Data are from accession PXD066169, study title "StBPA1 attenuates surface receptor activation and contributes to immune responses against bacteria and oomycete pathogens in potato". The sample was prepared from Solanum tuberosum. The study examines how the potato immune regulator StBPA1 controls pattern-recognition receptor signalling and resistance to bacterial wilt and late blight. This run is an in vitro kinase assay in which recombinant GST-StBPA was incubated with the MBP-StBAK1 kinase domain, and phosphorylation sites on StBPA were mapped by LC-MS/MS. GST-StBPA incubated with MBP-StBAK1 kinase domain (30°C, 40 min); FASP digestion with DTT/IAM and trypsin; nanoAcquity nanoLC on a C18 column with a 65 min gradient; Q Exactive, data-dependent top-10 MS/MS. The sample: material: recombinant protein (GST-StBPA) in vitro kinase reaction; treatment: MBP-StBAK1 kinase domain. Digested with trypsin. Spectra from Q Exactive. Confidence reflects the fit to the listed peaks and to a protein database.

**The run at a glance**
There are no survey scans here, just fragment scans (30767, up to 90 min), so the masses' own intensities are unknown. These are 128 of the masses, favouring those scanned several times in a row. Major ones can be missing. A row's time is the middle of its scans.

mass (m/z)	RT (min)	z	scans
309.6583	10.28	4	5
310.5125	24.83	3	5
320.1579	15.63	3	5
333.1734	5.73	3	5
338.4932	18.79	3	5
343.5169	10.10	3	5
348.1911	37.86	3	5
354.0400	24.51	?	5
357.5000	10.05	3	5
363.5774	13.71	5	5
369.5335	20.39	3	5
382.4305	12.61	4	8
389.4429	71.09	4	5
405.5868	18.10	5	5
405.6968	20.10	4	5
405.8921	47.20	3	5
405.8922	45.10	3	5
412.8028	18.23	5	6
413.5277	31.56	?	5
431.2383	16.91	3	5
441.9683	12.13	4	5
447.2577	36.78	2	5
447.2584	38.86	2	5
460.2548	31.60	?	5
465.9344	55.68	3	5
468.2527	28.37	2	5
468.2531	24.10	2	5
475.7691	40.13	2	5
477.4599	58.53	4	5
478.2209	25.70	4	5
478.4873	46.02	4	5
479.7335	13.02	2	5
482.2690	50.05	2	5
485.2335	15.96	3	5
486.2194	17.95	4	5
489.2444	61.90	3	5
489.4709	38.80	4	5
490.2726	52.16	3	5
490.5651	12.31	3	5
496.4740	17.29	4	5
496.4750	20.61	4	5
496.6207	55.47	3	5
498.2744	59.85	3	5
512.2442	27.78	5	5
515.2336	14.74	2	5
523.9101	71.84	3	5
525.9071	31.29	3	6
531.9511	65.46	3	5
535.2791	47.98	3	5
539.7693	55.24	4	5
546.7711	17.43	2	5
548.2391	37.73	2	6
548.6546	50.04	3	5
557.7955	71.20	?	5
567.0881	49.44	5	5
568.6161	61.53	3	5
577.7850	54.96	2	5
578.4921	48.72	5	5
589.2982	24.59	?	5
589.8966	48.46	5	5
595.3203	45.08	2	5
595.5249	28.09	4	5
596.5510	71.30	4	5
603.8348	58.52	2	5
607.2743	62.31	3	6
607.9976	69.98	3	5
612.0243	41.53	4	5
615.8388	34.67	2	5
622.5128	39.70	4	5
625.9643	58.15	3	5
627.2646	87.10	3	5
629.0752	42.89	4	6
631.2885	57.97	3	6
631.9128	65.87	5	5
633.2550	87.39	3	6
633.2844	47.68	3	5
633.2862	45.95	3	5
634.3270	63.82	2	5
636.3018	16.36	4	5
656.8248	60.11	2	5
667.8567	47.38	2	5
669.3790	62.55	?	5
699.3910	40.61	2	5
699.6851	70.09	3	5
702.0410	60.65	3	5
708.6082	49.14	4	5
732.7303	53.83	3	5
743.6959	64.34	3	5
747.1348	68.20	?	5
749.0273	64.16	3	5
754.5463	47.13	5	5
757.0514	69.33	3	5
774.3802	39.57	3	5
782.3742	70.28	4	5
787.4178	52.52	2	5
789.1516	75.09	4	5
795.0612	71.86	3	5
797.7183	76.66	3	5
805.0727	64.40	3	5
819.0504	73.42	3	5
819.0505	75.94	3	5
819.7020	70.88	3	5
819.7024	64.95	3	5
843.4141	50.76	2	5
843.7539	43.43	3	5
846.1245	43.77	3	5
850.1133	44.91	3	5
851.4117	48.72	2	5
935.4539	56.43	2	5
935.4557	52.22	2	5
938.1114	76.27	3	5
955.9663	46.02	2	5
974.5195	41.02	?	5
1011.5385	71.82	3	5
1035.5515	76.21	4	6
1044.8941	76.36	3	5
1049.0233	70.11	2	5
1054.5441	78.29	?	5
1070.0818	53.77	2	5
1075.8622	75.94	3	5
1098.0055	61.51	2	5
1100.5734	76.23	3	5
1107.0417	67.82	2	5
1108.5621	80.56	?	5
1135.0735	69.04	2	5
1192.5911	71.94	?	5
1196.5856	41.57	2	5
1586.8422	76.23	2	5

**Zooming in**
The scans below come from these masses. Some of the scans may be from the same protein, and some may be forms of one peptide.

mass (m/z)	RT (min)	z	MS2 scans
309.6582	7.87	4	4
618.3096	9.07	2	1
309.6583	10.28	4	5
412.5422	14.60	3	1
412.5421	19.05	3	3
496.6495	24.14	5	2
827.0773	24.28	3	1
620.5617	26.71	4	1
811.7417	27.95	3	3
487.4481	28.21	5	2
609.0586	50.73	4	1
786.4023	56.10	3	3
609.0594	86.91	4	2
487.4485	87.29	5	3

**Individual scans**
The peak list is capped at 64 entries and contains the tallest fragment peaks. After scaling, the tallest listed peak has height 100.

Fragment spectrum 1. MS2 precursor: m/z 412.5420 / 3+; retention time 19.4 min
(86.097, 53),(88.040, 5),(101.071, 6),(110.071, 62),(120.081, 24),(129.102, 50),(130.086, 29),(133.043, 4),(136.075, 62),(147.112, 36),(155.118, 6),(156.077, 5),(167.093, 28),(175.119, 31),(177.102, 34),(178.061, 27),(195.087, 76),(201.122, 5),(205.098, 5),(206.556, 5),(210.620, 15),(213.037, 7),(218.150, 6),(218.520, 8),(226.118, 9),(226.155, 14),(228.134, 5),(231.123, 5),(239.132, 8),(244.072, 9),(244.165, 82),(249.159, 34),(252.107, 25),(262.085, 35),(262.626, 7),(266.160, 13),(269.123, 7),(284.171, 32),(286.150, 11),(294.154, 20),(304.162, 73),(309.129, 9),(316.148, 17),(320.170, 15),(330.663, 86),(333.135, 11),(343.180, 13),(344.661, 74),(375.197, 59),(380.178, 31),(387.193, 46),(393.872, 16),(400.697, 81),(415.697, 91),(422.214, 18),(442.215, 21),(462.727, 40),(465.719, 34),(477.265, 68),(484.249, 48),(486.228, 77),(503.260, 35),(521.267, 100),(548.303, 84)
Interpretation: GHVQEHAATSAK, very high
Annotated peaks:
(86.097, 53) <?>,(88.040, 5) <?>,(101.071, 6) <Imm-Q>,(110.071, 62) <Imm-H>,(120.081, 24) <?>,(129.102, 50) <y1-H2O>,(130.086, 29) <y1-NH3>,(133.043, 4) <?>,(136.075, 62) <?>,(147.112, 36) <y1>,(155.118, 6) <?>,(156.077, 5) <?>,(167.093, 28) <a2>,(175.119, 31) <?>,(177.102, 34) <?>,(178.061, 27) <?>,(195.087, 76) <b2>,(201.122, 5) <y2-NH3>,(205.098, 5) <?>,(206.556, 5) <?>,(210.620, 15) <?>,(213.037, 7) <?>,(218.150, 6) <y2>,(218.520, 8) <?>,(226.118, 9) <?>,(226.155, 14) <?>,(228.134, 5) <?>,(231.123, 5) <?>,(239.132, 8) <y5++>,(244.072, 9) <?>,(244.165, 82) <?>,(249.159, 34) <?>,(252.107, 25) <?>,(262.085, 35) <?>,(262.626, 7) <?>,(266.160, 13) <a3>,(269.123, 7) <?>,(284.171, 32) <?>,(286.150, 11) <?>,(294.154, 20) <b3>,(304.162, 73) <?>,(309.129, 9) <?>,(316.148, 17) <?>,(320.170, 15) <?>,(330.663, 86) <?>,(333.135, 11) <?>,(343.180, 13) <y7++>,(344.661, 74) <b6++>,(375.197, 59) <?>,(380.178, 31) <b7++>,(387.193, 46) <?>,(393.872, 16) <?>,(400.697, 81) <?>,(415.697, 91) <b8++>,(422.214, 18) <b4>,(442.215, 21) <?>,(462.727, 40) <y9-H2O++>,(465.719, 34) <?>,(477.265, 68) <y5>,(484.249, 48) <?>,(486.228, 77) <?>,(503.260, 35) <?>,(521.267, 100) <y10++>,(548.303, 84) <y6>

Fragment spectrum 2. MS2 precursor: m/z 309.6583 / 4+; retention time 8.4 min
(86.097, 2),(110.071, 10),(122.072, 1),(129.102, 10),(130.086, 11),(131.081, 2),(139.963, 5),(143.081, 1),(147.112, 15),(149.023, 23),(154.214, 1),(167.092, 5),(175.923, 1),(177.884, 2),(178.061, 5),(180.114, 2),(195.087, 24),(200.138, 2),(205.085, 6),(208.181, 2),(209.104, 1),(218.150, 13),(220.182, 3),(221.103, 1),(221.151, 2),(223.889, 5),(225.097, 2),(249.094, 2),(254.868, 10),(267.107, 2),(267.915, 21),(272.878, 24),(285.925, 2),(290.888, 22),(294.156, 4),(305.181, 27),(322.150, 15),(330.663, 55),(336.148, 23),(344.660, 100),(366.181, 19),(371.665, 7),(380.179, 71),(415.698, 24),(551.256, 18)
The same neutral mass as scan 1, at another charge, but 11 min earlier. Shared peaks include scan 1's b2, b3, b6++, b7++, b8++, y1 and y2.
Interpretation: GHVQEHAATSAK, very high
Annotated peaks:
(86.097, 2) <?>,(110.071, 10) <Imm-H>,(122.072, 1) <?>,(129.102, 10) <y1-H2O>,(130.086, 11) <y1-NH3>,(131.081, 2) <?>,(139.963, 5) <?>,(143.081, 1) <int(AA)>,(147.112, 15) <y1>,(149.023, 23) <?>,(154.214, 1) <?>,(167.092, 5) <a2>,(175.923, 1) <?>,(177.884, 2) <?>,(178.061, 5) <?>,(180.114, 2) <?>,(195.087, 24) <b2>,(200.138, 2) <y2-H2O>,(205.085, 6) <?>,(208.181, 2) <?>,(209.104, 1) <int(HA)>,(218.150, 13) <y2>,(220.182, 3) <?>,(221.103, 1) <?>,(221.151, 2) <?>,(223.889, 5) <?>,(225.097, 2) <?>,(249.094, 2) <?>,(254.868, 10) <?>,(267.107, 2) <int(EH)>,(267.915, 21) <?>,(272.878, 24) <?>,(285.925, 2) <?>,(290.888, 22) <?>,(294.156, 4) <b3>,(305.181, 27) <y3>,(322.150, 15) <?>,(330.663, 55) <?>,(336.148, 23) <b6-NH3++>,(344.660, 100) <b6++>,(366.181, 19) <?>,(371.665, 7) <b7-NH3++>,(380.179, 71) <b7++>,(415.698, 24) <b8++>,(551.256, 18) <b5>

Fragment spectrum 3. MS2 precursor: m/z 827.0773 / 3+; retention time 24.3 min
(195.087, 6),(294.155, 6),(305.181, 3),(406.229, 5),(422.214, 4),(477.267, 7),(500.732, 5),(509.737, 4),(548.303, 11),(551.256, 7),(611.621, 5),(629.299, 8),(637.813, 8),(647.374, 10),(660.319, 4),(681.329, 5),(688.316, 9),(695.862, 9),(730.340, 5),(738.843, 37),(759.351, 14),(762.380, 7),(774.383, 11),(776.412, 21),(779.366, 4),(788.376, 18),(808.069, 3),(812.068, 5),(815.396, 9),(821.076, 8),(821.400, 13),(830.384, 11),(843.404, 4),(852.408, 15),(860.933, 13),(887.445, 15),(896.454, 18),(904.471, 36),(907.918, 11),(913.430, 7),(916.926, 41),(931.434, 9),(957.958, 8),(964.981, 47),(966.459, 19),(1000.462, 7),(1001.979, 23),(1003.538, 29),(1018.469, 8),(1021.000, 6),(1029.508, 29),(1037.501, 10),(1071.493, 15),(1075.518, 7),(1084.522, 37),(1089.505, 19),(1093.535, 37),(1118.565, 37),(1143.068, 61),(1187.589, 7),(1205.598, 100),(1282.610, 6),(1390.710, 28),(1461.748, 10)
Compared with scan 1, the neutral mass is about 1243.61 Da heavier. Shared peaks include that scan's b2, b3, b4, y5 and y6. Moved by the same mass, divided by the ion's charge: that scan's b6++ to 966.459 (b18++ here), b7++ to 1001.979 (b19++ here), b8++ to 1037.501 (b20++ here), y1 to 1390.710 (y13 here), y2 to 1461.748 (y14 here).
Interpretation: GHVQEHAATSAK[Carbamidomethyl]SDVQEVAATSAK, high
Annotated peaks:
(195.087, 6) <b2>,(294.155, 6) <b3>,(305.181, 3) <y3>,(406.229, 5) <y4>,(422.214, 4) <b4>,(477.267, 7) <y5>,(500.732, 5) <b10-H2O++>,(509.737, 4) <b10++>,(548.303, 11) <y6>,(551.256, 7) <b5>,(611.621, 5) <?>,(629.299, 8) <b12-NH3++>,(637.813, 8) <b12++>,(647.374, 10) <y7>,(660.319, 4) <a6>,(681.329, 5) <b13++>,(688.316, 9) <b6>,(695.862, 9) <y13++>,(730.340, 5) <?>,(738.843, 37) <b14++>,(759.351, 14) <b7>,(762.380, 7) <y22+++>,(774.383, 11) <?>,(776.412, 21) <y8>,(779.366, 4) <b15-H2O++>,(788.376, 18) <b15++>,(808.069, 3) <y23+++>,(812.068, 5) <?>,(815.396, 9) <?>,(821.076, 8) <precursor-H2O+++>,(821.400, 13) <precursor-NH3+++>,(830.384, 11) <b8>,(843.404, 4) <b16-H2O++>,(852.408, 15) <b16++>,(860.933, 13) <y17++>,(887.445, 15) <y9-NH3>,(896.454, 18) <y18++>,(904.471, 36) <y9>,(907.918, 11) <b17-H2O++>,(913.430, 7) <b9-H2O>,(916.926, 41) <b17++>,(931.434, 9) <b9>,(957.958, 8) <?>,(964.981, 47) <y19++>,(966.459, 19) <b18++>,(1000.462, 7) <b10-H2O>,(1001.979, 23) <b19++>,(1003.538, 29) <y10>,(1018.469, 8) <b10>,(1021.000, 6) <y20-NH3++>,(1029.508, 29) <y20++>,(1037.501, 10) <b20++>,(1071.493, 15) <b11-H2O>,(1075.518, 7) <?>,(1084.522, 37) <y21-H2O++>,(1089.505, 19) <b11>,(1093.535, 37) <y21++>,(1118.565, 37) <y11>,(1143.068, 61) <y22++>,(1187.589, 7) <y12-H2O>,(1205.598, 100) <y12>,(1282.610, 6) <?>,(1390.710, 28) <y13>,(1461.748, 10) <y14>

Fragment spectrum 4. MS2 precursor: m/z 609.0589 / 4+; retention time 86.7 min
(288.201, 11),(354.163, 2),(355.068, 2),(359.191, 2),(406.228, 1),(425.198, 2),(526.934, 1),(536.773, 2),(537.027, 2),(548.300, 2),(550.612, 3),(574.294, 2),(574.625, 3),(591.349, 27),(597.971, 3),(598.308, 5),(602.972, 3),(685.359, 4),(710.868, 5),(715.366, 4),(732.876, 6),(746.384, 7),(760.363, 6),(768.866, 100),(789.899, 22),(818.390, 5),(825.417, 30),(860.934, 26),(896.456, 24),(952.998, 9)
Interpretation: GDVQELAAASAK[Carbamidomethyl]GHVQEHAATSAK, very low; else GDVQELAAASAKGH[Carbamidomethyl]VQEHAATSAK, very low
Annotated peaks under the best match:
(288.201, 11) <?>,(354.163, 2) <?>,(355.068, 2) <?>,(359.191, 2) <?>,(406.228, 1) <y4>,(425.198, 2) <?>,(526.934, 1) <y15+++>,(536.773, 2) <?>,(537.027, 2) <?>,(548.300, 2) <y6>,(550.612, 3) <y16+++>,(574.294, 2) <y17+++>,(574.625, 3) <y17+++ isotope>,(591.349, 27) <?>,(597.971, 3) <y18+++>,(598.308, 5) <y18+++ isotope>,(602.972, 3) <?>,(685.359, 4) <y7>,(710.868, 5) <y13++>,(715.366, 4) <?>,(732.876, 6) <?>,(746.384, 7) <b15++>,(760.363, 6) <?>,(768.866, 100) <?>,(789.899, 22) <y15++>,(818.390, 5) <?>,(825.417, 30) <y16++>,(860.934, 26) <y17++>,(896.456, 24) <y18++>,(952.998, 9) <y19++>

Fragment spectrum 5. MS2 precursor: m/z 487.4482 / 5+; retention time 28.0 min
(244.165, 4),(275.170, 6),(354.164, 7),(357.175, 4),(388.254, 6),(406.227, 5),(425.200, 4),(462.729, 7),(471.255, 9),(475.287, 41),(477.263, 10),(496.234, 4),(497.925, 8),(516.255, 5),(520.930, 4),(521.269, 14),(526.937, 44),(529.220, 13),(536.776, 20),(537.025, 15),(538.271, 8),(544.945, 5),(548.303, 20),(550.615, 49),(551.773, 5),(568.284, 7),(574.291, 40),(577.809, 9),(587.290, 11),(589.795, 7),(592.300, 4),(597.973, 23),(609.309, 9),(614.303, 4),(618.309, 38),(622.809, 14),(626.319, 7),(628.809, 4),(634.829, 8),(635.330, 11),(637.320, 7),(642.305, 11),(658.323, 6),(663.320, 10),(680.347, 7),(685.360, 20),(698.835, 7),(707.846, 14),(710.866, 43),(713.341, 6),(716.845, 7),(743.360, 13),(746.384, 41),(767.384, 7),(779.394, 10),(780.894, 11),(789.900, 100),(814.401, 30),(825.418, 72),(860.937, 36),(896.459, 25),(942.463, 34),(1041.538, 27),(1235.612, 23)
Relative to scan 1, this peptide measures about 1197.60 Da heavier. The peaks in common include that scan's y5, y6 and y10++.
Interpretation: GDVQELAAASAK[Carbamidomethyl]GHVQEHAATSAK, high
Annotated peaks:
(244.165, 4) <?>,(275.170, 6) <?>,(354.164, 7) <?>,(357.175, 4) <int(VQE)>,(388.254, 6) <?>,(406.227, 5) <y4>,(425.200, 4) <?>,(462.729, 7) <y9-H2O++>,(471.255, 9) <?>,(475.287, 41) <?>,(477.263, 10) <y5>,(496.234, 4) <?>,(497.925, 8) <b15+++>,(516.255, 5) <?>,(520.930, 4) <?>,(521.269, 14) <y10++>,(526.937, 44) <y15+++>,(529.220, 13) <b5>,(536.776, 20) <?>,(537.025, 15) <?>,(538.271, 8) <?>,(544.945, 5) <?>,(548.303, 20) <y6>,(550.615, 49) <y16+++>,(551.773, 5) <?>,(568.284, 7) <?>,(574.291, 40) <y17+++>,(577.809, 9) <?>,(587.290, 11) <?>,(589.795, 7) <y11++>,(592.300, 4) <?>,(597.973, 23) <y18+++>,(609.309, 9) <y12-H2O++>,(614.303, 4) <?>,(618.309, 38) <y12++>,(622.809, 14) <?>,(626.319, 7) <?>,(628.809, 4) <?>,(634.829, 8) <?>,(635.330, 11) <?>,(637.320, 7) <?>,(642.305, 11) <b6>,(658.323, 6) <?>,(663.320, 10) <?>,(680.347, 7) <?>,(685.360, 20) <y7>,(698.835, 7) <?>,(707.846, 14) <?>,(710.866, 43) <y13++>,(713.341, 6) <b7>,(716.845, 7) <?>,(743.360, 13) <?>,(746.384, 41) <b15++>,(767.384, 7) <?>,(779.394, 10) <?>,(780.894, 11) <y15-H2O++>,(789.900, 100) <y15++>,(814.401, 30) <y8>,(825.418, 72) <y16++>,(860.937, 36) <y17++>,(896.459, 25) <y18++>,(942.463, 34) <b10>,(1041.538, 27) <y10>,(1235.612, 23) <y12>

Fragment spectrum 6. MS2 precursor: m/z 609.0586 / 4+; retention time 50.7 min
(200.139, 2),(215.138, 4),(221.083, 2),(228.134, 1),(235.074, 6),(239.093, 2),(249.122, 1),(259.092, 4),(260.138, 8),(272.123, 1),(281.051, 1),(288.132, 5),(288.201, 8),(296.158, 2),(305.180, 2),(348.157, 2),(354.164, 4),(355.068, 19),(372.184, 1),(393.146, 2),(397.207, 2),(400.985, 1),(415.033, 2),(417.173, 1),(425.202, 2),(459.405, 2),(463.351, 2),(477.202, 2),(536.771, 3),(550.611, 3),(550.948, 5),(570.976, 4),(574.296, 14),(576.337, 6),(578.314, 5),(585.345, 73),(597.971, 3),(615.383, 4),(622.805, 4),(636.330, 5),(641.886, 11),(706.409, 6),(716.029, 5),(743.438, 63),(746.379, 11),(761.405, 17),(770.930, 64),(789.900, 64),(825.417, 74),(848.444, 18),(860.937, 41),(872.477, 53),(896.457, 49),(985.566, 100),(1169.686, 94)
Interpretation: GDVQELAAASAK[Carbamidomethyl]GHVQEHAATSAK, very low; else GDVQELAAASAKGHVQEH[Carbamidomethyl]AATSAK, very low; else GDVQELAAASAKGH[Carbamidomethyl]VQEHAATSAK, very low
Annotated peaks under the best match:
(200.139, 2) <y2-H2O>,(215.138, 4) <?>,(221.083, 2) <?>,(228.134, 1) <?>,(235.074, 6) <?>,(239.093, 2) <?>,(249.122, 1) <?>,(259.092, 4) <?>,(260.138, 8) <?>,(272.123, 1) <b3>,(281.051, 1) <?>,(288.132, 5) <?>,(288.201, 8) <?>,(296.158, 2) <?>,(305.180, 2) <y3>,(348.157, 2) <?>,(354.164, 4) <?>,(355.068, 19) <?>,(372.184, 1) <?>,(393.146, 2) <?>,(397.207, 2) <?>,(400.985, 1) <?>,(415.033, 2) <?>,(417.173, 1) <?>,(425.202, 2) <?>,(459.405, 2) <?>,(463.351, 2) <?>,(477.202, 2) <?>,(536.771, 3) <?>,(550.611, 3) <y16+++>,(550.948, 5) <y16+++ isotope>,(570.976, 4) <?>,(574.296, 14) <y17+++>,(576.337, 6) <?>,(578.314, 5) <?>,(585.345, 73) <?>,(597.971, 3) <y18+++>,(615.383, 4) <?>,(622.805, 4) <?>,(636.330, 5) <?>,(641.886, 11) <?>,(706.409, 6) <?>,(716.029, 5) <?>,(743.438, 63) <?>,(746.379, 11) <b15++>,(761.405, 17) <?>,(770.930, 64) <?>,(789.900, 64) <y15++>,(825.417, 74) <y16++>,(848.444, 18) <?>,(860.937, 41) <y17++>,(872.477, 53) <?>,(896.457, 49) <y18++>,(985.566, 100) <?>,(1169.686, 94) <?>

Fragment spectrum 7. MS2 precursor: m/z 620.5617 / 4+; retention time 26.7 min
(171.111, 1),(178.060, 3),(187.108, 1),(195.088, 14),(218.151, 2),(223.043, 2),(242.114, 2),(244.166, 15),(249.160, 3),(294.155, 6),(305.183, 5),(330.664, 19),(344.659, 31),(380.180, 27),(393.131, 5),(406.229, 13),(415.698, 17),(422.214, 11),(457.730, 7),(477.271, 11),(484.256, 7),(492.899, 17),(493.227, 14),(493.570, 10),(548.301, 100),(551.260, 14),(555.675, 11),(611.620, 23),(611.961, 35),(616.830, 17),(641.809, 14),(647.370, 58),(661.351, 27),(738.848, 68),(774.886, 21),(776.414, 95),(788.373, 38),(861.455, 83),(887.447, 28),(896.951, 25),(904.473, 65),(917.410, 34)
The same neutral mass as scan 3, at another charge, but 2 min later. Recurring here: scan 3's b15++, y3, y4, y5, y6, y7, y8 and y9.
Interpretation: GHVQEHAATSAK[Carbamidomethyl]SDVQEVAATSAK, low; else GHVQEHAATSAKSD[Carbamidomethyl]VQEVAATSAK, very low
Annotated peaks under the best match:
(171.111, 1) <int(VA)>,(178.060, 3) <?>,(187.108, 1) <?>,(195.088, 14) <b2>,(218.151, 2) <y2>,(223.043, 2) <?>,(242.114, 2) <?>,(244.166, 15) <?>,(249.160, 3) <?>,(294.155, 6) <b3>,(305.183, 5) <y3>,(330.664, 19) <?>,(344.659, 31) <b6++>,(380.180, 27) <b7++>,(393.131, 5) <?>,(406.229, 13) <y4>,(415.698, 17) <b8++>,(422.214, 11) <b4>,(457.730, 7) <?>,(477.271, 11) <y5>,(484.256, 7) <?>,(492.899, 17) <b14+++>,(493.227, 14) <?>,(493.570, 10) <?>,(548.301, 100) <y6>,(551.260, 14) <b5>,(555.675, 11) <?>,(611.620, 23) <b17+++>,(611.961, 35) <?>,(616.830, 17) <?>,(641.809, 14) <?>,(647.370, 58) <y7>,(661.351, 27) <?>,(738.848, 68) <b14++>,(774.886, 21) <y15++>,(776.414, 95) <y8>,(788.373, 38) <b15++>,(861.455, 83) <?>,(887.447, 28) <y9-NH3>,(896.951, 25) <?>,(904.473, 65) <y9>,(917.410, 34) <?>

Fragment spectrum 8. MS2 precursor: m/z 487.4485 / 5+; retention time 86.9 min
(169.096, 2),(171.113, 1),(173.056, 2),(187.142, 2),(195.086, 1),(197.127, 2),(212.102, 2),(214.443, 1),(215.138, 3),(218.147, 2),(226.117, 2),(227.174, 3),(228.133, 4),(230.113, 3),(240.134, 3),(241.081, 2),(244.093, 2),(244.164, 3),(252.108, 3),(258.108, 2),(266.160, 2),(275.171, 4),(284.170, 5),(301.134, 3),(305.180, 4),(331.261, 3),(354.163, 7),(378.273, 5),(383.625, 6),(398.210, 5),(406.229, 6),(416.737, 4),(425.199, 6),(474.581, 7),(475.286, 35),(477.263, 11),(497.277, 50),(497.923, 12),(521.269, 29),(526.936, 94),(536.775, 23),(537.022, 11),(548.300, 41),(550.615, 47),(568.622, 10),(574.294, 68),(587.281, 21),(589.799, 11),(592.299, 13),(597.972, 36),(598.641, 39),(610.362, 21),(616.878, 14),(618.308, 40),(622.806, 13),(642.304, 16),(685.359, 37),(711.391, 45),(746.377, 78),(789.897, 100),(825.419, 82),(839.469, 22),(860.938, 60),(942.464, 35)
The same precursor as scan 5, but 59 min later. Shared peaks include scan 5's y12++, y15++, y15+++, y16++, y16+++, y17++, y17+++ and y18+++.
Interpretation: GDVQELAAASAK[Carbamidomethyl]GHVQEHAATSAK, moderate
Annotated peaks:
(169.096, 2) <?>,(171.113, 1) <?>,(173.056, 2) <b2>,(187.142, 2) <?>,(195.086, 1) <int(GH)>,(197.127, 2) <?>,(212.102, 2) <int(AAS-H2O)>,(214.443, 1) <?>,(215.138, 3) <?>,(218.147, 2) <y2>,(226.117, 2) <?>,(227.174, 3) <?>,(228.133, 4) <int(VQ)>,(230.113, 3) <int(AAS)>,(240.134, 3) <?>,(241.081, 2) <?>,(244.093, 2) <?>,(244.164, 3) <?>,(252.108, 3) <?>,(258.108, 2) <int(QE)>,(266.160, 2) <?>,(275.171, 4) <?>,(284.170, 5) <?>,(301.134, 3) <?>,(305.180, 4) <y3>,(331.261, 3) <?>,(354.163, 7) <?>,(378.273, 5) <?>,(383.625, 6) <?>,(398.210, 5) <?>,(406.229, 6) <y4>,(416.737, 4) <?>,(425.199, 6) <?>,(474.581, 7) <?>,(475.286, 35) <?>,(477.263, 11) <y5>,(497.277, 50) <?>,(497.923, 12) <b15+++>,(521.269, 29) <y10++>,(526.936, 94) <y15+++>,(536.775, 23) <?>,(537.022, 11) <?>,(548.300, 41) <y6>,(550.615, 47) <y16+++>,(568.622, 10) <?>,(574.294, 68) <y17+++>,(587.281, 21) <?>,(589.799, 11) <y11++>,(592.299, 13) <?>,(597.972, 36) <y18+++>,(598.641, 39) <?>,(610.362, 21) <?>,(616.878, 14) <?>,(618.308, 40) <y12++>,(622.806, 13) <?>,(642.304, 16) <b6>,(685.359, 37) <y7>,(711.391, 45) <?>,(746.377, 78) <b15++>,(789.897, 100) <y15++>,(825.419, 82) <y16++>,(839.469, 22) <?>,(860.938, 60) <y17++>,(942.464, 35) <?>

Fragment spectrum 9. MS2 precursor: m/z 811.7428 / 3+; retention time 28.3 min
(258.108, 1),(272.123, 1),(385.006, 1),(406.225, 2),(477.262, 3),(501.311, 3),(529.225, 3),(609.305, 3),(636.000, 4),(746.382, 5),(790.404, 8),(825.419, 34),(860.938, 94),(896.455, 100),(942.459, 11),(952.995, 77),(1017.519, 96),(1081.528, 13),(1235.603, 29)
Interpretation: GDVQELAAASAK[Carbamidomethyl]GHVQEHAATSAK, very low
Annotated peaks:
(258.108, 1) <int(QE)>,(272.123, 1) <b3>,(385.006, 1) <?>,(406.225, 2) <y4>,(477.262, 3) <y5>,(501.311, 3) <?>,(529.225, 3) <b5>,(609.305, 3) <y12-H2O++>,(636.000, 4) <?>,(746.382, 5) <b15++>,(790.404, 8) <?>,(825.419, 34) <y16++>,(860.938, 94) <y17++>,(896.455, 100) <y18++>,(942.459, 11) <b10>,(952.995, 77) <y19++>,(1017.519, 96) <y20++>,(1081.528, 13) <?>,(1235.603, 29) <y12>

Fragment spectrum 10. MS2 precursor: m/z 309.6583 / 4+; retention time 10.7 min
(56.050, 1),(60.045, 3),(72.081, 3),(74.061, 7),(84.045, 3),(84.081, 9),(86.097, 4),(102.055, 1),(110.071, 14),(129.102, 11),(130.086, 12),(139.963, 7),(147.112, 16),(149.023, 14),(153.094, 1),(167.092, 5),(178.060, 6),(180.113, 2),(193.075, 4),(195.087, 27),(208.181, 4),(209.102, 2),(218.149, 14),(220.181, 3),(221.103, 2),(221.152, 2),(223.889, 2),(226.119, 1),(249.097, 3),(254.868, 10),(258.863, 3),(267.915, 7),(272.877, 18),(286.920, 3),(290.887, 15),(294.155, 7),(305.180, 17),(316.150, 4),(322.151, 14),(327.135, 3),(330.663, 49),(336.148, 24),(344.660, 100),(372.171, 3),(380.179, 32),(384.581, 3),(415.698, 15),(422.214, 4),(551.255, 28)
The same precursor as scan 2, but 2 min later. The peaks in common include that scan's b3, b5, b6++, b7++, b8++, y1, y2 and y3.
Interpretation: GHVQEHAATSAK, very high
Annotated peaks:
(56.050, 1) <?>,(60.045, 3) <Imm-S>,(72.081, 3) <Imm-V>,(74.061, 7) <y1++>,(84.045, 3) <Imm-E-H2O>,(84.081, 9) <Imm-K-NH3>,(86.097, 4) <?>,(102.055, 1) <Imm-E>,(110.071, 14) <Imm-H>,(129.102, 11) <y1-H2O>,(130.086, 12) <y1-NH3>,(139.963, 7) <?>,(147.112, 16) <y1>,(149.023, 14) <?>,(153.094, 1) <y3++>,(167.092, 5) <a2>,(178.060, 6) <?>,(180.113, 2) <?>,(193.075, 4) <?>,(195.087, 27) <b2>,(208.181, 4) <?>,(209.102, 2) <int(HA)>,(218.149, 14) <y2>,(220.181, 3) <?>,(221.103, 2) <?>,(221.152, 2) <?>,(223.889, 2) <?>,(226.119, 1) <?>,(249.097, 3) <?>,(254.868, 10) <?>,(258.863, 3) <?>,(267.915, 7) <?>,(272.877, 18) <?>,(286.920, 3) <?>,(290.887, 15) <?>,(294.155, 7) <b3>,(305.180, 17) <y3>,(316.150, 4) <?>,(322.151, 14) <?>,(327.135, 3) <?>,(330.663, 49) <?>,(336.148, 24) <b6-NH3++>,(344.660, 100) <b6++>,(372.171, 3) <?>,(380.179, 32) <b7++>,(384.581, 3) <?>,(415.698, 15) <b8++>,(422.214, 4) <b4>,(551.255, 28) <b5>

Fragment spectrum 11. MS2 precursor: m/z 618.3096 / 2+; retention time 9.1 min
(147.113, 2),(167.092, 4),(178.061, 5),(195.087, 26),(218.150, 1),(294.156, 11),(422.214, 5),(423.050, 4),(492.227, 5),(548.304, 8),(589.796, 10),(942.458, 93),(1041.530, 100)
The same neutral mass as scan 1, in a different charge state, but 10 min earlier. Recurring here: scan 1's b2, b3, b4, y1, y2 and y6.
Interpretation: GHVQEHAATSAK, very high
Annotated peaks:
(147.113, 2) <y1>,(167.092, 4) <a2>,(178.061, 5) <?>,(195.087, 26) <b2>,(218.150, 1) <y2>,(294.156, 11) <b3>,(422.214, 5) <b4>,(423.050, 4) <?>,(492.227, 5) <?>,(548.304, 8) <y6>,(589.796, 10) <y11++>,(942.458, 93) <y9>,(1041.530, 100) <y10>

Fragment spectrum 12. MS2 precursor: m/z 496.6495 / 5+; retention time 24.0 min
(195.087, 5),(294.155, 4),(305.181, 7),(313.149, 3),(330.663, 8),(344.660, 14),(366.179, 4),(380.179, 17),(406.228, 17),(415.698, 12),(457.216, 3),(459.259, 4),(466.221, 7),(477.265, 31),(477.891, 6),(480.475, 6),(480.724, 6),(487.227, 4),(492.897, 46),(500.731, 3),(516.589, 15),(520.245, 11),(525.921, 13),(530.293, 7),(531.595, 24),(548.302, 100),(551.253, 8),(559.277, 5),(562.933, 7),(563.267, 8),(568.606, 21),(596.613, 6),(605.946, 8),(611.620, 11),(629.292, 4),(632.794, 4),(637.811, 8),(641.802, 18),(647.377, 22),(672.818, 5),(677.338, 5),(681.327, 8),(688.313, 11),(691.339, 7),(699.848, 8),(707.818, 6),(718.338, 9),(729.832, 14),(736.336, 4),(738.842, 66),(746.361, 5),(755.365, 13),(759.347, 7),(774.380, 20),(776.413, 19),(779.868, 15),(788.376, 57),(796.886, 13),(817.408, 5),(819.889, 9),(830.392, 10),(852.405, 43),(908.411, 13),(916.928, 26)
Same neutral mass as scan 3, in a different charge state and at about the same time. Recurring here: that scan's b15++, b16++, b17++, y3, y4, y5, y6 and y8.
Interpretation: GHVQEHAATSAK[Carbamidomethyl]SDVQEVAATSAK, moderate
Annotated peaks:
(195.087, 5) <b2>,(294.155, 4) <b3>,(305.181, 7) <y3>,(313.149, 3) <?>,(330.663, 8) <?>,(344.660, 14) <b6++>,(366.179, 4) <?>,(380.179, 17) <b7++>,(406.228, 17) <y4>,(415.698, 12) <b8++>,(457.216, 3) <b9-H2O++>,(459.259, 4) <y5-H2O>,(466.221, 7) <b9++>,(477.265, 31) <y5>,(477.891, 6) <?>,(480.475, 6) <?>,(480.724, 6) <?>,(487.227, 4) <?>,(492.897, 46) <b14+++>,(500.731, 3) <b10-H2O++>,(516.589, 15) <?>,(520.245, 11) <?>,(525.921, 13) <b15+++>,(530.293, 7) <y6-H2O>,(531.595, 24) <?>,(548.302, 100) <y6>,(551.253, 8) <b5>,(559.277, 5) <?>,(562.933, 7) <?>,(563.267, 8) <?>,(568.606, 21) <b16+++>,(596.613, 6) <?>,(605.946, 8) <?>,(611.620, 11) <b17+++>,(629.292, 4) <?>,(632.794, 4) <?>,(637.811, 8) <b12++>,(641.802, 18) <?>,(647.377, 22) <?>,(672.818, 5) <b13-NH3++>,(677.338, 5) <?>,(681.327, 8) <b13++>,(688.313, 11) <b6>,(691.339, 7) <?>,(699.848, 8) <?>,(707.818, 6) <?>,(718.338, 9) <?>,(729.832, 14) <b14-H2O++>,(736.336, 4) <?>,(738.842, 66) <b14++>,(746.361, 5) <?>,(755.365, 13) <?>,(759.347, 7) <b7>,(774.380, 20) <?>,(776.413, 19) <y8>,(779.868, 15) <b15-NH3++>,(788.376, 57) <b15++>,(796.886, 13) <?>,(817.408, 5) <?>,(819.889, 9) <?>,(830.392, 10) <b8>,(852.405, 43) <b16++>,(908.411, 13) <b17-NH3++>,(916.928, 26) <b17++>

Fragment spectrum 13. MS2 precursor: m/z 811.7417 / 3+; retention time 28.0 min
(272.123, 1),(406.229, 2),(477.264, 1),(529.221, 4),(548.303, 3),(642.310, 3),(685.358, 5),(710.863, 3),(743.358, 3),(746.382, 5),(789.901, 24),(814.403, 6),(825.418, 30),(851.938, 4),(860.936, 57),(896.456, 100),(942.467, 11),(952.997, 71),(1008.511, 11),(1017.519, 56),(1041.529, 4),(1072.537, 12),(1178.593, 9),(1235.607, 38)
Same neutral mass as scan 5, at another charge and at about the same time. Recurring here: scan 5's y8, y10, y12, y13++, y15++, y16++, y17++ and y18++.
Interpretation: GDVQELAAASAK[Carbamidomethyl]GHVQEHAATSAK, high
Annotated peaks:
(272.123, 1) <b3>,(406.229, 2) <y4>,(477.264, 1) <y5>,(529.221, 4) <b5>,(548.303, 3) <y6>,(642.310, 3) <b6>,(685.358, 5) <y7>,(710.863, 3) <y13++>,(743.358, 3) <?>,(746.382, 5) <b15++>,(789.901, 24) <y15++>,(814.403, 6) <y8>,(825.418, 30) <y16++>,(851.938, 4) <y17-H2O++>,(860.936, 57) <y17++>,(896.456, 100) <y18++>,(942.467, 11) <?>,(952.997, 71) <y19++>,(1008.511, 11) <y20-H2O++>,(1017.519, 56) <y20++>,(1041.529, 4) <y10>,(1072.537, 12) <y21-H2O++>,(1178.593, 9) <y11>,(1235.607, 38) <y12>

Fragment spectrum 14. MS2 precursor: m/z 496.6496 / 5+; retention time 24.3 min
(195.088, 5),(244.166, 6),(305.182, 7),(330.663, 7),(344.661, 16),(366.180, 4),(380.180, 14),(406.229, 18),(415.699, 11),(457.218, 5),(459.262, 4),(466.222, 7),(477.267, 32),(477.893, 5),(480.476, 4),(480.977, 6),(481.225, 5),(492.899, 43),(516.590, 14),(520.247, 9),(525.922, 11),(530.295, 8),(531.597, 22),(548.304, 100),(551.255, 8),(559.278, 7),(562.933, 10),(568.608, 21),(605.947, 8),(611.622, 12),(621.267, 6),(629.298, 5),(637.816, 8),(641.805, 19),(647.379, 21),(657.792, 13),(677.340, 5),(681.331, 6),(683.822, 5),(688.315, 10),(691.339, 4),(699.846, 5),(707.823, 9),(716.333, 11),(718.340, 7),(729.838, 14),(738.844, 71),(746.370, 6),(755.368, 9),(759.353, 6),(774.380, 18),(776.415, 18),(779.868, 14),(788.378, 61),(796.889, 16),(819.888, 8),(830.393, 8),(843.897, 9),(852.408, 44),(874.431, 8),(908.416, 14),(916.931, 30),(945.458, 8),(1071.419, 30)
Same neutral mass as scan 3, in a different charge state and at about the same time. The peaks in common include that scan's b16++, b17++, y3, y4, y5, y6, y7 and y8.
Interpretation: GHVQEHAATSAK[Carbamidomethyl]SDVQEVAATSAK, moderate
Annotated peaks:
(195.088, 5) <b2>,(244.166, 6) <?>,(305.182, 7) <y3>,(330.663, 7) <?>,(344.661, 16) <b6++>,(366.180, 4) <?>,(380.180, 14) <b7++>,(406.229, 18) <y4>,(415.699, 11) <b8++>,(457.218, 5) <b9-H2O++>,(459.262, 4) <?>,(466.222, 7) <b9++>,(477.267, 32) <y5>,(477.893, 5) <?>,(480.476, 4) <?>,(480.977, 6) <?>,(481.225, 5) <?>,(492.899, 43) <b14+++>,(516.590, 14) <?>,(520.247, 9) <?>,(525.922, 11) <b15+++>,(530.295, 8) <y6-H2O>,(531.597, 22) <?>,(548.304, 100) <y6>,(551.255, 8) <b5>,(559.278, 7) <?>,(562.933, 10) <?>,(568.608, 21) <b16+++>,(605.947, 8) <?>,(611.622, 12) <b17+++>,(621.267, 6) <?>,(629.298, 5) <b12-NH3++>,(637.816, 8) <b12++>,(641.805, 19) <?>,(647.379, 21) <y7>,(657.792, 13) <?>,(677.340, 5) <?>,(681.331, 6) <b13++>,(683.822, 5) <?>,(688.315, 10) <b6>,(691.339, 4) <?>,(699.846, 5) <?>,(707.823, 9) <?>,(716.333, 11) <?>,(718.340, 7) <?>,(729.838, 14) <b14-H2O++>,(738.844, 71) <b14++>,(746.370, 6) <?>,(755.368, 9) <?>,(759.353, 6) <b7>,(774.380, 18) <?>,(776.415, 18) <y8>,(779.868, 14) <b15-NH3++>,(788.378, 61) <b15++>,(796.889, 16) <?>,(819.888, 8) <?>,(830.393, 8) <b8>,(843.897, 9) <b16-NH3++>,(852.408, 44) <b16++>,(874.431, 8) <?>,(908.416, 14) <b17-NH3++>,(916.931, 30) <b17++>,(945.458, 8) <?>,(1071.419, 30) <?>

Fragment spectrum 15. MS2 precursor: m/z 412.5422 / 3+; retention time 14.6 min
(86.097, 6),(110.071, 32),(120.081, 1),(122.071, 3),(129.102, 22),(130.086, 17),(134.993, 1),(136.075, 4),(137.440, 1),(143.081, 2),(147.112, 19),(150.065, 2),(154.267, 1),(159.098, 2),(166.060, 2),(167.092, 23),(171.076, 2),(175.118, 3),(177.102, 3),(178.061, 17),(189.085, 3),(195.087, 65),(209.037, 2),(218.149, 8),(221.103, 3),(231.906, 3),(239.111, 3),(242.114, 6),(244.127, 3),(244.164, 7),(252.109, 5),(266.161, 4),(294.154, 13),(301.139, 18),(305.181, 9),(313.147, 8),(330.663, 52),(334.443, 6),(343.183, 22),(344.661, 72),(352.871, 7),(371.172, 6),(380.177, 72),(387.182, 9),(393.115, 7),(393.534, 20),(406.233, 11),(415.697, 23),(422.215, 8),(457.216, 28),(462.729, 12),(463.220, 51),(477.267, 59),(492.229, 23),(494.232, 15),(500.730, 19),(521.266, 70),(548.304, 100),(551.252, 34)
The same neutral mass as scan 11, in a different charge state, but 6 min later. The peaks in common include scan 11's b2, b3, b4, y1, y2 and y6.
Interpretation: GHVQEHAATSAK, very high
Annotated peaks:
(86.097, 6) <?>,(110.071, 32) <Imm-H>,(120.081, 1) <?>,(122.071, 3) <?>,(129.102, 22) <y1-H2O>,(130.086, 17) <y1-NH3>,(134.993, 1) <?>,(136.075, 4) <?>,(137.440, 1) <?>,(143.081, 2) <int(AA)>,(147.112, 19) <y1>,(150.065, 2) <?>,(154.267, 1) <?>,(159.098, 2) <?>,(166.060, 2) <?>,(167.092, 23) <a2>,(171.076, 2) <int(TS-H2O)>,(175.118, 3) <?>,(177.102, 3) <?>,(178.061, 17) <?>,(189.085, 3) <int(TS)>,(195.087, 65) <b2>,(209.037, 2) <?>,(218.149, 8) <y2>,(221.103, 3) <?>,(231.906, 3) <?>,(239.111, 3) <?>,(242.114, 6) <?>,(244.127, 3) <int(AAT)>,(244.164, 7) <?>,(252.109, 5) <?>,(266.161, 4) <a3>,(294.154, 13) <b3>,(301.139, 18) <?>,(305.181, 9) <y3>,(313.147, 8) <?>,(330.663, 52) <?>,(334.443, 6) <?>,(343.183, 22) <y7++>,(344.661, 72) <b6++>,(352.871, 7) <?>,(371.172, 6) <b7-H2O++>,(380.177, 72) <b7++>,(387.182, 9) <?>,(393.115, 7) <?>,(393.534, 20) <y11+++>,(406.233, 11) <y4>,(415.697, 23) <b8++>,(422.215, 8) <b4>,(457.216, 28) <b9-H2O++>,(462.729, 12) <y9-H2O++>,(463.220, 51) <y9-NH3++>,(477.267, 59) <y5>,(492.229, 23) <?>,(494.232, 15) <int(HVQE)>,(500.730, 19) <b10-H2O++>,(521.266, 70) <y10++>,(548.304, 100) <y6>,(551.252, 34) <b5>

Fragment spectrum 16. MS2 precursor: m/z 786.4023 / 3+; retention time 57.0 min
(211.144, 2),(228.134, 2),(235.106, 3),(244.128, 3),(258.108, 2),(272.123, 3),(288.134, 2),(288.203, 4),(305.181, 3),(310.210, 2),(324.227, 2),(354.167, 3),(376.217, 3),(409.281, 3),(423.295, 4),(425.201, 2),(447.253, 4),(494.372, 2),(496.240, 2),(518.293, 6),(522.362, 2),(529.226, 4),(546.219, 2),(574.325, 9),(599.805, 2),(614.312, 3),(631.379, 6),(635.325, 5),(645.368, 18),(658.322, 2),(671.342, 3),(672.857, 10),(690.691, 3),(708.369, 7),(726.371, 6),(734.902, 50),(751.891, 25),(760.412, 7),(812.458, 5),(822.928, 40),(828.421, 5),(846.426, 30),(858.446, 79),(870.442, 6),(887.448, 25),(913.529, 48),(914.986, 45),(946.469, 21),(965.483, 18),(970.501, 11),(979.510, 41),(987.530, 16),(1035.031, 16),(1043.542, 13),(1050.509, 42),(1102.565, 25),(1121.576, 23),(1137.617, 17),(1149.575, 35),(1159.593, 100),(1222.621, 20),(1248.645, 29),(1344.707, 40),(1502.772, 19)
Interpretation: GDVQELAAASAK[Carbamidomethyl]GDVQELAAASAK, high
Annotated peaks:
(211.144, 2) <?>,(228.134, 2) <int(VQ)>,(235.106, 3) <?>,(244.128, 3) <a3>,(258.108, 2) <int(QE)>,(272.123, 3) <b3>,(288.134, 2) <?>,(288.203, 4) <?>,(305.181, 3) <y3>,(310.210, 2) <?>,(324.227, 2) <?>,(354.167, 3) <?>,(376.217, 3) <y4>,(409.281, 3) <?>,(423.295, 4) <?>,(425.201, 2) <?>,(447.253, 4) <y5>,(494.372, 2) <?>,(496.240, 2) <?>,(518.293, 6) <y6>,(522.362, 2) <?>,(529.226, 4) <b5>,(546.219, 2) <?>,(574.325, 9) <?>,(599.805, 2) <b12++>,(614.312, 3) <?>,(631.379, 6) <y7>,(635.325, 5) <?>,(645.368, 18) <?>,(658.322, 2) <?>,(671.342, 3) <?>,(672.857, 10) <y13++>,(690.691, 3) <?>,(708.369, 7) <y14++>,(726.371, 6) <?>,(734.902, 50) <?>,(751.891, 25) <y15++>,(760.412, 7) <y8>,(812.458, 5) <?>,(822.928, 40) <y17++>,(828.421, 5) <?>,(846.426, 30) <?>,(858.446, 79) <y18++>,(870.442, 6) <?>,(887.448, 25) <?>,(913.529, 48) <?>,(914.986, 45) <y19++>,(946.469, 21) <?>,(965.483, 18) <?>,(970.501, 11) <?>,(979.510, 41) <y20++>,(987.530, 16) <?>,(1035.031, 16) <y21-NH3++>,(1043.542, 13) <y21++>,(1050.509, 42) <?>,(1102.565, 25) <y11>,(1121.576, 23) <?>,(1137.617, 17) <?>,(1149.575, 35) <?>,(1159.593, 100) <y12>,(1222.621, 20) <?>,(1248.645, 29) <?>,(1344.707, 40) <y13>,(1502.772, 19) <y15>

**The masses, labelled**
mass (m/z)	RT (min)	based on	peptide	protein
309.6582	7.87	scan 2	GHVQEHAATSAK	Nucleic acid binding protein (M1CKN2)
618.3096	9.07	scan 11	GHVQEHAATSAK	Nucleic acid binding protein (M1CKN2)
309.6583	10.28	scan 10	GHVQEHAATSAK	Nucleic acid binding protein (M1CKN2)
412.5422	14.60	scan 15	GHVQEHAATSAK	Nucleic acid binding protein (M1CKN2)
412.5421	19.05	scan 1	GHVQEHAATSAK	Nucleic acid binding protein (M1CKN2)
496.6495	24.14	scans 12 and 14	GHVQEHAATSAK[Carbamidomethyl]SDVQEVAATSAK (uncertain)	Nucleic acid binding protein (M1CKN2), if the peptide is right
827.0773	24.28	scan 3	GHVQEHAATSAK[Carbamidomethyl]SDVQEVAATSAK	Nucleic acid binding protein (M1CKN2)
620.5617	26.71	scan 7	GHVQEHAATSAK[Carbamidomethyl]SDVQEVAATSAK (uncertain)	Nucleic acid binding protein (M1CKN2), if the peptide is right
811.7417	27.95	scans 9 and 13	GDVQELAAASAK[Carbamidomethyl]GHVQEHAATSAK	Nucleic acid binding protein (M1CKN2)
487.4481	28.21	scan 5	GDVQELAAASAK[Carbamidomethyl]GHVQEHAATSAK	Nucleic acid binding protein (M1CKN2)
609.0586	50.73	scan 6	GDVQELAAASAK[Carbamidomethyl]GHVQEHAATSAK (only a guess)	Nucleic acid binding protein (M1CKN2), if the peptide is right
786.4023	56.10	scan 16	GDVQELAAASAK[Carbamidomethyl]GDVQELAAASAK	Nucleic acid binding protein (M1CKN2)
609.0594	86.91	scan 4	GDVQELAAASAK[Carbamidomethyl]GHVQEHAATSAK (only a guess)	Nucleic acid binding protein (M1CKN2), if the peptide is right
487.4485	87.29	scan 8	GDVQELAAASAK[Carbamidomethyl]GHVQEHAATSAK (uncertain)	Nucleic acid binding protein (M1CKN2), if the peptide is right

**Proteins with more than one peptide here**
- Scans 1, 2, 3, 5, 10, 11, 13, 15 and 16: 4 peptides of Nucleic acid binding protein (LOC102601596, M1CKN2). These scans cover residues 271-318 of its 340 residues. Scans 4, 6, 7, 8, 9, 12 and 14 may belong here too.